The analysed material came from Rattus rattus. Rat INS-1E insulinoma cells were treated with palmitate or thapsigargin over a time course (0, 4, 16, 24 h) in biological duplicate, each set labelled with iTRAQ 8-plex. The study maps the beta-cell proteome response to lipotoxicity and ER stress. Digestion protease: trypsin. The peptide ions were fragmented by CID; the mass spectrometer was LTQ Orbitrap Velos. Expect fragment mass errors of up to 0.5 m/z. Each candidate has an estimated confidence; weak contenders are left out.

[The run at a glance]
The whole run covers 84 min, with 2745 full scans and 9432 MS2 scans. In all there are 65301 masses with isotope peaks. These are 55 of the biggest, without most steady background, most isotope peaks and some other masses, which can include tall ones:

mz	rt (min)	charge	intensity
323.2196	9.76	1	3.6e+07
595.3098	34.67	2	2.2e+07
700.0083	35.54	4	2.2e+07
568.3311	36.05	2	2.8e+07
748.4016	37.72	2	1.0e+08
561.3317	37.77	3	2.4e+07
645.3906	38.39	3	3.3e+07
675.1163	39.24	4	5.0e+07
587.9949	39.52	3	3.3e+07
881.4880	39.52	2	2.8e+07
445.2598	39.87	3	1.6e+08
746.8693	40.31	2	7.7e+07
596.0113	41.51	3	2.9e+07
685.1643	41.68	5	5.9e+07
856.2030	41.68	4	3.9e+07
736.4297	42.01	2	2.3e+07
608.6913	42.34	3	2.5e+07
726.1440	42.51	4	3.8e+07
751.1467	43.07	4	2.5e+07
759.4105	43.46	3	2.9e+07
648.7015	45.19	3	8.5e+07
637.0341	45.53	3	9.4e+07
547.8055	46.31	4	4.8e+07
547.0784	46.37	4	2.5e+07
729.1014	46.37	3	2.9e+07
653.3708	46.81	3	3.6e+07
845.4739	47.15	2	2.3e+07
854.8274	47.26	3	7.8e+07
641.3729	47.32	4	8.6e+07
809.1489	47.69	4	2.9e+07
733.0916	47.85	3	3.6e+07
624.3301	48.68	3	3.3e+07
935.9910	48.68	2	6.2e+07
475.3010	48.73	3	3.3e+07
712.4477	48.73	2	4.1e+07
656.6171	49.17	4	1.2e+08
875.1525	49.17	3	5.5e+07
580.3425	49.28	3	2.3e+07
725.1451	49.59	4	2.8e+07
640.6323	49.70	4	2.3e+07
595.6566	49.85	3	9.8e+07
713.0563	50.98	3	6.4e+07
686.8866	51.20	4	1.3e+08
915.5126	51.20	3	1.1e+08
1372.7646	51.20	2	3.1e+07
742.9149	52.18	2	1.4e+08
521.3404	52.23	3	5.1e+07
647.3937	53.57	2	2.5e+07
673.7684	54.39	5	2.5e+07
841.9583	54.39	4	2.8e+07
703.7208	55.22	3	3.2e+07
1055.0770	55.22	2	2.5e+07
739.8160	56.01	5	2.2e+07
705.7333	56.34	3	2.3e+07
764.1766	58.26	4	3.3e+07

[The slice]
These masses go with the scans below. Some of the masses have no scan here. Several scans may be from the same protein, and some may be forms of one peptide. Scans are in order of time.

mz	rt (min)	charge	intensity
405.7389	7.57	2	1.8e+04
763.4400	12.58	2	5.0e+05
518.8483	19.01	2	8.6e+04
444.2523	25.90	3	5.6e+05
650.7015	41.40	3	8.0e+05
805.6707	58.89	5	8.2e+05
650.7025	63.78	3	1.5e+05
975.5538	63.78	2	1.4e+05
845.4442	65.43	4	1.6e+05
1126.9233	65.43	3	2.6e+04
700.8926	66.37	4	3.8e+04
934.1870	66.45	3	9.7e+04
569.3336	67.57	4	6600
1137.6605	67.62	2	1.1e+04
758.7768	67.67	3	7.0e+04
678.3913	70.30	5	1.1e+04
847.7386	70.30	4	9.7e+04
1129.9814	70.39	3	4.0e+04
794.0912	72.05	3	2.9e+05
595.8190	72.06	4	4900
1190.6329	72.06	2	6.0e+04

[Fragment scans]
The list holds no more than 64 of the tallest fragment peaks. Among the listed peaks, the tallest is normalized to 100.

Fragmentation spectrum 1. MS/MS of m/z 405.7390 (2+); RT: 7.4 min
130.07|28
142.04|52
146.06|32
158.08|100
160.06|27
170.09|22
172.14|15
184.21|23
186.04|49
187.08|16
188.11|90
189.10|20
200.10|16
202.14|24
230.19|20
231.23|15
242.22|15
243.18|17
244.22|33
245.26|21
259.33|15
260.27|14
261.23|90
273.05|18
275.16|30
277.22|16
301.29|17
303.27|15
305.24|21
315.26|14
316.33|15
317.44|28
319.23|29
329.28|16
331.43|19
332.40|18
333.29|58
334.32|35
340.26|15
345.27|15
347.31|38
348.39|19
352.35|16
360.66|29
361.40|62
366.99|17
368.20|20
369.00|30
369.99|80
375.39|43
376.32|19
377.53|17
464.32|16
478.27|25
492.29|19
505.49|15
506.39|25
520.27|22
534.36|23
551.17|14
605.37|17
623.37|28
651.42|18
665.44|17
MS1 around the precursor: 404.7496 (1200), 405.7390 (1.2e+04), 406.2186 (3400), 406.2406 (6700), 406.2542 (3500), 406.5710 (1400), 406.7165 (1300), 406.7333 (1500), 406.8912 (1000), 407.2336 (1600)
Top hit: no peptide assigned

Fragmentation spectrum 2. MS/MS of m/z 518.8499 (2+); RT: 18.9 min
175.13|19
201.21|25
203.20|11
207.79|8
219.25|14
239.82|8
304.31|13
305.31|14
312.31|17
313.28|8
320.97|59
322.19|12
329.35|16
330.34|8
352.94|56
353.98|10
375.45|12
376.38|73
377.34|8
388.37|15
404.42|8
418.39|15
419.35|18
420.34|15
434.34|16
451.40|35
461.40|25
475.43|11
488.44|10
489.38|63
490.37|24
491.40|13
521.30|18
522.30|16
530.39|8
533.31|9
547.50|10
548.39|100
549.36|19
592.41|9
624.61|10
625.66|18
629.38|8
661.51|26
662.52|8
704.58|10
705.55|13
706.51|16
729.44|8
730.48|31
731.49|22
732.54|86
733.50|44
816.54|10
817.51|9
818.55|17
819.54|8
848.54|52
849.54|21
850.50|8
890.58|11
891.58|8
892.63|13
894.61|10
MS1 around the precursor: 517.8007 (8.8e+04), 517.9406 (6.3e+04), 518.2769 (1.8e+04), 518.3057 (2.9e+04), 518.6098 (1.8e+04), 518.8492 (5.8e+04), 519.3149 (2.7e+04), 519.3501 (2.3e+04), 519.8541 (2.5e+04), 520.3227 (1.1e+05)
Top hit: unassigned

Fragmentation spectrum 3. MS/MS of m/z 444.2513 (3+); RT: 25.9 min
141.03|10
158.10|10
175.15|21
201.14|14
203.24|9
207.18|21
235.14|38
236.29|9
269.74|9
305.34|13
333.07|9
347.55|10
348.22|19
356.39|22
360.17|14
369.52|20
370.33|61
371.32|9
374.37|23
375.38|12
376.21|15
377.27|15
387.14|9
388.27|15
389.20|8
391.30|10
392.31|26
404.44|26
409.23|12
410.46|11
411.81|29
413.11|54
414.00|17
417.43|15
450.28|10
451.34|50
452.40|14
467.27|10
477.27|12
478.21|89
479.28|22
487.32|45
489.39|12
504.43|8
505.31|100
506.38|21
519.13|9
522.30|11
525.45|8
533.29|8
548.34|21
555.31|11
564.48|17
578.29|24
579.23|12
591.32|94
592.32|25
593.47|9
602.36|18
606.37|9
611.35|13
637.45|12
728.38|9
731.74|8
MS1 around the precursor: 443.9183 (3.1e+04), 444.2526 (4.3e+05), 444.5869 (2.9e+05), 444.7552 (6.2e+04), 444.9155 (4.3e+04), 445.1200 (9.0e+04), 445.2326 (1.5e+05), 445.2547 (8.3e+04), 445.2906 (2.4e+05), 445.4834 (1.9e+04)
Top hit: [iTRAQ8plex]-SIPHITSDR picked at isotope +1
Reliability: 0.99
Source protein: Dihydropyrimidinase-related protein 1 (Crmp1, Q62950, Rattus norvegicus)
Fragment annotation: {"158.10": "y1-NH3", "175.15": "y1", "360.17": "y3-NH3", "370.33": "b4^2", "377.27": "y3", "392.31": "b1", "413.11": "y7^2", "477.27": "b6^2 or a2", "478.21": "y4", "479.28": "y4+i", "487.32": "b2-H2O", "505.31": "b2", "506.38": "b2+i", "578.29": "b8^2", "591.32": "y5", "592.32": "y5+i", "602.36": "b3", "728.38": "y6"}

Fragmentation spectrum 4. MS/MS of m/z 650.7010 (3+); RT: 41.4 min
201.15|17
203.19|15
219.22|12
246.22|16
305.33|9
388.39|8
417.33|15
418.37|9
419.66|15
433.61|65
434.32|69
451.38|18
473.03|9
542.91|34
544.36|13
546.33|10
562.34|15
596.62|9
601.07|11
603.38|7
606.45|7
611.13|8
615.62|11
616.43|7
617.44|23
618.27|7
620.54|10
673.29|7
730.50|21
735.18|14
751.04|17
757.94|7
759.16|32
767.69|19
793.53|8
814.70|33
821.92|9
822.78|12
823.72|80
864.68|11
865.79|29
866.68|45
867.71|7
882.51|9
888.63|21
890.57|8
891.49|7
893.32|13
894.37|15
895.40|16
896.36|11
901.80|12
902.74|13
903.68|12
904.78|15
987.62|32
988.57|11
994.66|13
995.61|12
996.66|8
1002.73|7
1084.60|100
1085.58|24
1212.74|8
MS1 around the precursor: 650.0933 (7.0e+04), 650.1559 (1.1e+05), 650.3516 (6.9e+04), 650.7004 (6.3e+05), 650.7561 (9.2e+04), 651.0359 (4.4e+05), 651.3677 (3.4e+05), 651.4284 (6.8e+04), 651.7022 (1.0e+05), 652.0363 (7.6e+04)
Top hit: [iTRAQ8plex]-EK[iTRAQ8plex]PPC[Carbamidomethyl]LAELER
Reliability: 0.99
Source protein: SPARC/osteonectin, cwcv and kazal like domains proteoglycan 2 (Spock2, A0ABK0M3A9, Rattus norvegicus)
Fragment annotation: {"417.33": "y3", "433.61": "b2^2", "434.32": "b1", "542.91": "y9^2", "546.33": "y4", "611.13": "b5^2", "617.44": "y5", "618.27": "y5+i", "730.50": "y6", "759.16": "y10^2", "767.69": "b8^2", "823.72": "b9^2", "866.68": "b2", "867.71": "b2+i", "888.63": "b10^2", "890.57": "y7", "987.62": "y8", "988.57": "y8+i", "1084.60": "y9", "1085.58": "y9+i"}

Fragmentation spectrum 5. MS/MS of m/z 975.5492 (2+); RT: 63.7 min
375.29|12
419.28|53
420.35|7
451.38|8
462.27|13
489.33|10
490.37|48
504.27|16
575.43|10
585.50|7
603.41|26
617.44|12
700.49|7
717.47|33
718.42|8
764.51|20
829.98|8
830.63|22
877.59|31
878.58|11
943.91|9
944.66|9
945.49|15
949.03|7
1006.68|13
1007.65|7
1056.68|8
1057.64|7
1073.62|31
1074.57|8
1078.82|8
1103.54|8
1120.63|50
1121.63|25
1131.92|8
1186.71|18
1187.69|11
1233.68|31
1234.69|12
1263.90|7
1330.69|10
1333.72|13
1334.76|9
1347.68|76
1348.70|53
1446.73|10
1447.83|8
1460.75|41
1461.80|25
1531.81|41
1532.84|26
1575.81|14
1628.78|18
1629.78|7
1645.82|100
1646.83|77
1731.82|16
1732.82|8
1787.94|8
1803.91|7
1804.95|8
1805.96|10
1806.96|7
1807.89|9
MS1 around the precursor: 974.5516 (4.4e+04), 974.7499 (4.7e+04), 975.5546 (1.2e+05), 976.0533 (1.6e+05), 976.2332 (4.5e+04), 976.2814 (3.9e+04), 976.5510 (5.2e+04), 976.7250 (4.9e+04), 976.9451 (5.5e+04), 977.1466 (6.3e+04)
Top hit: [iTRAQ8plex]-NAININELFIEISR
Reliability: 0.99
Source protein: RAB22A, member RAS oncogene family (Predicted), isoform CRA_b (Rab22a, A0A9K3Y893, Rattus norvegicus)
Fragment annotation: {"375.29": "y3", "419.28": "b1", "420.35": "b1+i", "462.27": "a2", "490.37": "b2", "504.27": "y4", "575.43": "a3", "585.50": "b3-H2O", "603.41": "b3", "617.44": "y5", "700.49": "b4-NH3", "717.47": "b4", "718.42": "b4+i", "764.51": "y6", "830.63": "b5", "877.59": "y7", "878.58": "y7+i", "1006.68": "y8", "1007.65": "y8+i", "1056.68": "b7-NH3", "1057.64": "b7-NH3+i", "1073.62": "b7", "1074.57": "b7+i", "1103.54": "y9-NH3", "1120.63": "y9", "1121.63": "y9+i", "1186.71": "b8", "1187.69": "b8+i", "1233.68": "y10", "1234.69": "y10+i", "1330.69": "y11-NH3", "1333.72": "b9", "1334.76": "b9+i", "1347.68": "y11", "1348.70": "y11+i", "1446.73": "b10", "1447.83": "b10+i", "1460.75": "y12", "1461.80": "y12+i", "1531.81": "y13", "1532.84": "y13+i", "1575.81": "b11"}

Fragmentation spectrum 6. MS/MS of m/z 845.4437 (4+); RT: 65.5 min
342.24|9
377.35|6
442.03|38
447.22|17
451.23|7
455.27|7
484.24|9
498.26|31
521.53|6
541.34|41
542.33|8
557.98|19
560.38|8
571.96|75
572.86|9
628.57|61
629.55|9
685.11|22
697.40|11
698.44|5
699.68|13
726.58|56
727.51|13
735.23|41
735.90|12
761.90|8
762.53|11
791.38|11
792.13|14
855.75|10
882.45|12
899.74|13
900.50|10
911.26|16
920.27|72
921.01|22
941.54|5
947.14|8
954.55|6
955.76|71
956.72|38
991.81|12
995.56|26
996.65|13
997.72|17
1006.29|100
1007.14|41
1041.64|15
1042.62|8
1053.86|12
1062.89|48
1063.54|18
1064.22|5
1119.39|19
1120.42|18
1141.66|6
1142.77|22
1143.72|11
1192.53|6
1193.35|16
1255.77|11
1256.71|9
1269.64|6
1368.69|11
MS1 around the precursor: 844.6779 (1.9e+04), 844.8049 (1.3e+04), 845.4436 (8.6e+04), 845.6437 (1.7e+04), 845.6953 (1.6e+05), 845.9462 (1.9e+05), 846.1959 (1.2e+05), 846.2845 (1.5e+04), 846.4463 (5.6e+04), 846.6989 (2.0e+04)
Top hit: [iTRAQ8plex]-HVPDEIFLLTAEQIAQEVSEQHLSQGR
Reliability: 0.99
Source protein: Malic enzyme (Me3, A0A0G2K4C6, Rattus norvegicus)
Fragment annotation: {"342.24": "y3-H2O", "377.35": "b4^2", "442.03": "b5^2", "447.22": "y4", "498.26": "b6^2", "521.53": "y9^2", "541.34": "b2", "560.38": "y5", "571.96": "b7^2", "628.57": "b8^2", "685.11": "b9^2", "697.40": "y6", "698.44": "y6+i", "735.90": "b10^2", "791.38": "y14^2", "855.75": "y15^2", "882.45": "b5", "899.74": "b13^2", "920.27": "y16^2", "954.55": "y8", "955.76": "y17^2", "991.81": "b15^2", "995.56": "b6", "996.65": "b6+i", "1006.29": "y18^2", "1041.64": "y9", "1042.62": "y9+i", "1062.89": "y19^2", "1119.39": "y20^2", "1192.53": "y21^2", "1255.77": "b8", "1256.71": "b8+i", "1269.64": "y11", "1368.69": "b9"}

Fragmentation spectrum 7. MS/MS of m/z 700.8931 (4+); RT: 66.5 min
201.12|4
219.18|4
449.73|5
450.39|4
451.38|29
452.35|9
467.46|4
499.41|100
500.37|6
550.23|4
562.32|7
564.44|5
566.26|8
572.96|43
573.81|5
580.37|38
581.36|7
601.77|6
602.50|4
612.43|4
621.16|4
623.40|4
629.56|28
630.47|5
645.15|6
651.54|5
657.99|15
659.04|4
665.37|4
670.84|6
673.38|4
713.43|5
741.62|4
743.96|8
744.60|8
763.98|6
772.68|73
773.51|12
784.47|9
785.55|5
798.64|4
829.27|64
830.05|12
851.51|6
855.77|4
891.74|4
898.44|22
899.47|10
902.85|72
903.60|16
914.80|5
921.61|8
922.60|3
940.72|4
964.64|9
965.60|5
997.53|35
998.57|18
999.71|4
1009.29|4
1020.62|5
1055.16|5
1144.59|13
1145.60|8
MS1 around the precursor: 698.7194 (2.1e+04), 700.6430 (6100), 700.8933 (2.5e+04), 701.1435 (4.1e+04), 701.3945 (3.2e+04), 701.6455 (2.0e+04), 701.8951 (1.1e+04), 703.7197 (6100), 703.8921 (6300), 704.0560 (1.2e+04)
Top hit: [iTRAQ8plex]-M[Oxidation]NFANVFIGANPLAVDLLEK[iTRAQ8plex]
Reliability: 0.99
Source protein: Mitogen-activated protein kinase 14 (Mapk14, P70618, Rattus norvegicus)
Fragment annotation: {"451.38": "y1", "499.41": "b6^2", "562.32": "y2-H2O", "566.26": "b2", "572.96": "b7^2", "580.37": "y2", "581.36": "y2+i", "629.56": "b8^2", "651.54": "y9^2", "657.99": "b9^2", "713.43": "b3", "743.96": "y11^2", "772.68": "y12^2", "784.47": "b4", "785.55": "b4+i", "829.27": "y13^2", "898.44": "b5", "899.47": "b5+i", "902.85": "y14^2", "903.60": "y5-H2O", "921.61": "y5", "922.60": "y5+i", "997.53": "b6", "998.57": "b6+i", "1009.29": "y16^2", "1020.62": "y6", "1144.59": "b7", "1145.60": "b7+i"}

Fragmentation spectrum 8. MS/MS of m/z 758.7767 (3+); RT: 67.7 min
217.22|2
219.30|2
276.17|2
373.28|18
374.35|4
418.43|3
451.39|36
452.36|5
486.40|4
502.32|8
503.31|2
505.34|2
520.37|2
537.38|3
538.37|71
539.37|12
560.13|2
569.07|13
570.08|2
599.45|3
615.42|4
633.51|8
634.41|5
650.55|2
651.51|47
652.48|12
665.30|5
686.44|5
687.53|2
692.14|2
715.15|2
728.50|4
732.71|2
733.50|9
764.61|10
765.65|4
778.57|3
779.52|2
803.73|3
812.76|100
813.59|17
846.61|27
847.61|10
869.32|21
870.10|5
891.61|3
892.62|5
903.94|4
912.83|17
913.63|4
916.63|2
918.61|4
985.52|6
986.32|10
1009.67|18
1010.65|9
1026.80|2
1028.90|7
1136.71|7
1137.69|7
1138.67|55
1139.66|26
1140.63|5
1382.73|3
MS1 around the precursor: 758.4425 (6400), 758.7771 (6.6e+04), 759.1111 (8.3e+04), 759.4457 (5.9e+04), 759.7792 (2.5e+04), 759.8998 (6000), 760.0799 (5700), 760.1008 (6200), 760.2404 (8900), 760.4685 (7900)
Top hit: [iTRAQ8plex]-LSEVIYEPFQLLSK[iTRAQ8plex]
Reliability: 0.99
Source protein: Testis expressed 2 (Tex2, G3V9L1, Rattus norvegicus)
Fragment annotation: {"418.43": "b1", "451.39": "y1", "452.36": "y1+i", "505.34": "b2", "538.37": "y2", "539.37": "y2+i", "569.07": "y7^2", "651.51": "y3", "652.48": "y3+i", "692.14": "b9^2", "715.15": "y9^2", "733.50": "b4", "764.61": "y4", "765.65": "y4+i", "812.76": "b11^2", "846.61": "b5", "847.61": "b5+i", "869.32": "b12^2", "892.62": "y5", "912.83": "b13^2", "1009.67": "b6", "1010.65": "b6+i", "1136.71": "y7", "1138.67": "b7", "1139.66": "b7+i", "1382.73": "b9"}

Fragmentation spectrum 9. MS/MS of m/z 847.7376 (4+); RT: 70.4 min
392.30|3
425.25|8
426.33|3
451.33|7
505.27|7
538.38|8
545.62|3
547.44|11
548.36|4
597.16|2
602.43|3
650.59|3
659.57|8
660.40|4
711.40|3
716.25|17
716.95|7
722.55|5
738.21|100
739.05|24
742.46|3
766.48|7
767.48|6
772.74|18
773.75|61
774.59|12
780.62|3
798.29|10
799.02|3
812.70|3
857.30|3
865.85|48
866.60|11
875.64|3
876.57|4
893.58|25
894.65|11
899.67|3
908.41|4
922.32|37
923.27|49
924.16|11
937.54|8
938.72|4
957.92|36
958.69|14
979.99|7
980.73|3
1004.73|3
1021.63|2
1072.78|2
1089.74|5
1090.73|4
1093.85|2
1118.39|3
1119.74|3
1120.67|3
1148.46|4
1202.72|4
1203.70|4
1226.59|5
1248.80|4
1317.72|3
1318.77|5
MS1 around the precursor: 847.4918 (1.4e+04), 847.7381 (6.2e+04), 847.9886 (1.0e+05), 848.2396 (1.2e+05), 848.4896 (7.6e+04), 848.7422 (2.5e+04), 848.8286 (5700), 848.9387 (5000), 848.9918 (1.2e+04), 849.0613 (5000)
Top hit: [iTRAQ8plex]-SISTSLPVLDLIDAIAPNAVRPEM[Oxidation]IK[iTRAQ8plex]
Reliability: 0.99
Source protein: Plastin 1 (Pls1, A0A0G2QC04, Rattus norvegicus)
Fragment annotation: {"392.30": "b1", "451.33": "y1", "505.27": "b2", "547.44": "y6^2 or y2-NH3", "659.57": "b10^2", "711.40": "y3", "716.25": "b11^2", "738.21": "y10^2", "772.74": "b12^2", "773.75": "y11^2", "780.62": "b5", "865.85": "y13^2 or b14^2", "893.58": "b6", "894.65": "b6+i", "922.32": "b15^2", "923.27": "y14^2", "937.54": "y5", "938.72": "y5+i", "957.92": "b16^2", "1202.72": "b9", "1203.70": "b9+i", "1317.72": "b10"}

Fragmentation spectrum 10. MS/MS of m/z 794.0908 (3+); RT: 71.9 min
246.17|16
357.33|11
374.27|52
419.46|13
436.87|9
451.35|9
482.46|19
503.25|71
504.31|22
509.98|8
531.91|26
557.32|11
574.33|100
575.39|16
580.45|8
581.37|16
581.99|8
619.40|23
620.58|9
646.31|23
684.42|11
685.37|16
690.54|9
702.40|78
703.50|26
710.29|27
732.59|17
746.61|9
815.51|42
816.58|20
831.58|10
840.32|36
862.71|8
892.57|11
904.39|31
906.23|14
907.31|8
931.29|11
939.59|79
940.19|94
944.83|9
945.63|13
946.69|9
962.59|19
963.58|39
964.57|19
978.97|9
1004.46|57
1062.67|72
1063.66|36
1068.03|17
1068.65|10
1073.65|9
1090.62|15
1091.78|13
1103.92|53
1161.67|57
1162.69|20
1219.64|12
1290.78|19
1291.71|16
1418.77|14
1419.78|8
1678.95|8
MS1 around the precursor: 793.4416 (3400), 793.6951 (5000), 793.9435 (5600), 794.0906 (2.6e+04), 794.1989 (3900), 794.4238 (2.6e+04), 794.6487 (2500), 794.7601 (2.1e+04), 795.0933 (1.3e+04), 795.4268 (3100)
Top hit: [iTRAQ8plex]-NTVLC[Carbamidomethyl]AVVEQFLQAEQAR
Reliability: 0.99
Source protein: E3 ubiquitin/ISG15 ligase TRIM25 (Trim25, Q6P7B3, Rattus norvegicus)
Fragment annotation: {"246.17": "y2", "374.27": "y3", "503.25": "y4", "504.31": "y4+i", "531.91": "b7^2", "557.32": "y5-NH3", "574.33": "y5", "575.39": "y5+i", "581.37": "b8^2", "619.40": "b3", "620.58": "b3+i", "646.31": "b9^2", "684.42": "y6-H2O", "685.37": "y6-NH3", "702.40": "y6", "703.50": "y6+i", "710.29": "b10^2", "732.59": "b4", "815.51": "y7", "816.58": "y7+i", "840.32": "b12^2", "892.57": "b5", "904.39": "b13^2", "931.29": "y16^2", "939.59": "b14^2", "945.63": "b6-H2O or y8-NH3", "962.59": "y8", "963.58": "b6", "964.57": "b6+i", "1004.46": "b15^2", "1062.67": "b7", "1063.66": "b7+i", "1068.03": "b16^2", "1090.62": "y9", "1091.78": "y9+i", "1103.92": "b17^2", "1161.67": "b8", "1162.69": "b8+i", "1219.64": "y10", "1290.78": "b9", "1291.71": "b9+i", "1418.77": "b10", "1419.78": "b10+i", "1678.95": "b12"}

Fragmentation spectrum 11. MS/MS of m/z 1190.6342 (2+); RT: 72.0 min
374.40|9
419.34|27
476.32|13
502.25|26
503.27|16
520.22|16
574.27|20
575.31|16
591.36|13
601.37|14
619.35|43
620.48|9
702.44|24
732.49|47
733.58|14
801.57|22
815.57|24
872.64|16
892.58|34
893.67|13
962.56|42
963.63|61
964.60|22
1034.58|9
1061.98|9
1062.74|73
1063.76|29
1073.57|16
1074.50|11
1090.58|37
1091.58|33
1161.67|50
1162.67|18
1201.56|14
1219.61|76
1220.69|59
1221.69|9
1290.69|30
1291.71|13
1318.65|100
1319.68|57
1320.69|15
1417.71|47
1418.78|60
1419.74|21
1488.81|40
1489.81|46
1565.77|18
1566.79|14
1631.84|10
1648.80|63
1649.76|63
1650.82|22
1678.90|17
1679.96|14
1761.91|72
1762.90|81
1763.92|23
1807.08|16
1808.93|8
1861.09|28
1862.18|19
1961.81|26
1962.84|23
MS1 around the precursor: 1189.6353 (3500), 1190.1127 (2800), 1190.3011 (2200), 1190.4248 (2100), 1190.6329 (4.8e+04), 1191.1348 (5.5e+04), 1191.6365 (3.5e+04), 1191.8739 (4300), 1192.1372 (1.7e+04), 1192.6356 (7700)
The same neutral mass as scan 10, in a different charge state and at about the same time. Recurring here: that scan's b12, y3, y5, y6, y7, y8, y9 and y10.
Top hit: [iTRAQ8plex]-NTVLC[Carbamidomethyl]AVVEQFLQAEQAR
Reliability: 0.99
Source protein: E3 ubiquitin/ISG15 ligase TRIM25 (Trim25, Q6P7B3, Rattus norvegicus)
Fragment annotation: {"374.40": "y3", "419.34": "b1", "502.25": "b2-H2O", "503.27": "y4 or b2-NH3", "520.22": "b2", "574.27": "y5", "591.36": "a3", "601.37": "b3-H2O", "619.35": "b3", "620.48": "b3+i", "702.44": "y6", "732.49": "b4", "733.58": "b4+i", "815.57": "y7", "872.64": "y15-H2O^2", "892.58": "b5", "893.67": "b5+i", "962.56": "y8", "963.63": "b6", "964.60": "b6+i", "1034.58": "a7", "1062.74": "b7", "1063.76": "b7+i", "1073.57": "y9-NH3", "1074.50": "y9-NH3+i", "1090.58": "y9", "1161.67": "b8", "1162.67": "b8+i", "1201.56": "y10-H2O", "1219.61": "y10", "1220.69": "y10+i", "1290.69": "b9", "1291.71": "b9+i", "1318.65": "y11", "1319.68": "y11+i", "1417.71": "y12", "1418.78": "b10", "1419.74": "b10+i", "1488.81": "y13", "1489.81": "y13+i", "1565.77": "b11", "1566.79": "b11+i", "1631.84": "y14-NH3", "1648.80": "y14", "1649.76": "y14+i", "1678.90": "b12", "1679.96": "b12+i", "1761.91": "y15", "1762.90": "y15+i", "1807.08": "b13", "1861.09": "y16 or b14-NH3"}

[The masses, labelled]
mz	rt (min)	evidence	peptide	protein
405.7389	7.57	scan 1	unassigned	-
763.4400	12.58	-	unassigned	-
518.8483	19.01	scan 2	unassigned	-
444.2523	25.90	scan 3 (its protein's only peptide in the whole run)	[iTRAQ8plex]-SIPHITSDR picked at isotope +1	Crmp1 (rests on one peptide)
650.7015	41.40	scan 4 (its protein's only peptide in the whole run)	[iTRAQ8plex]-EK[iTRAQ8plex]PPC[Carbamidomethyl]LAELER	Spock2 (rests on one peptide)
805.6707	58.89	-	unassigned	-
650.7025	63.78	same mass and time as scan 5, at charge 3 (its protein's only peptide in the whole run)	[iTRAQ8plex]-NAININELFIEISR	Rab22a (rests on one peptide)
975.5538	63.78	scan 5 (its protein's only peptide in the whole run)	[iTRAQ8plex]-NAININELFIEISR	Rab22a (rests on one peptide)
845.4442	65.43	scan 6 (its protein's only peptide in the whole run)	[iTRAQ8plex]-HVPDEIFLLTAEQIAQEVSEQHLSQGR	Me3 (rests on one peptide)
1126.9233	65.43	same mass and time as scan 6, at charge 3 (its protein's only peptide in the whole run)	[iTRAQ8plex]-HVPDEIFLLTAEQIAQEVSEQHLSQGR	Me3 (rests on one peptide)
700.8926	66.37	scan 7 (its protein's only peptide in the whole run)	[iTRAQ8plex]-M[Oxidation]NFANVFIGANPLAVDLLEK[iTRAQ8plex]	Mapk14 (rests on one peptide)
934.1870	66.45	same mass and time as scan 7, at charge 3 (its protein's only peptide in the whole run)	[iTRAQ8plex]-M[Oxidation]NFANVFIGANPLAVDLLEK[iTRAQ8plex]	Mapk14 (rests on one peptide)
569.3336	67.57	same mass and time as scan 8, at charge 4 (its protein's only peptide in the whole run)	[iTRAQ8plex]-LSEVIYEPFQLLSK[iTRAQ8plex]	Tex2 (rests on one peptide)
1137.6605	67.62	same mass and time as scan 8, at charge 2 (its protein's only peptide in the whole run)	[iTRAQ8plex]-LSEVIYEPFQLLSK[iTRAQ8plex]	Tex2 (rests on one peptide)
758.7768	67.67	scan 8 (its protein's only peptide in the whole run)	[iTRAQ8plex]-LSEVIYEPFQLLSK[iTRAQ8plex]	Tex2 (rests on one peptide)
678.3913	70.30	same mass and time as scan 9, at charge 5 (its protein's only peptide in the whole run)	[iTRAQ8plex]-SISTSLPVLDLIDAIAPNAVRPEM[Oxidation]IK[iTRAQ8plex]	Pls1 (rests on one peptide)
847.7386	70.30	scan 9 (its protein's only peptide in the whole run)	[iTRAQ8plex]-SISTSLPVLDLIDAIAPNAVRPEM[Oxidation]IK[iTRAQ8plex]	Pls1 (rests on one peptide)
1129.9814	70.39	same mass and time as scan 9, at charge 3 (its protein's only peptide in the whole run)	[iTRAQ8plex]-SISTSLPVLDLIDAIAPNAVRPEM[Oxidation]IK[iTRAQ8plex]	Pls1 (rests on one peptide)
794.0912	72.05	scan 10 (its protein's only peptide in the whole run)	[iTRAQ8plex]-NTVLC[Carbamidomethyl]AVVEQFLQAEQAR	Trim25 (rests on one peptide)
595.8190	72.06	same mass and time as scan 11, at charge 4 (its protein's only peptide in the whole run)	[iTRAQ8plex]-NTVLC[Carbamidomethyl]AVVEQFLQAEQAR	Trim25 (rests on one peptide)
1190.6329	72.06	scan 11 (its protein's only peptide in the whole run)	[iTRAQ8plex]-NTVLC[Carbamidomethyl]AVVEQFLQAEQAR	Trim25 (rests on one peptide)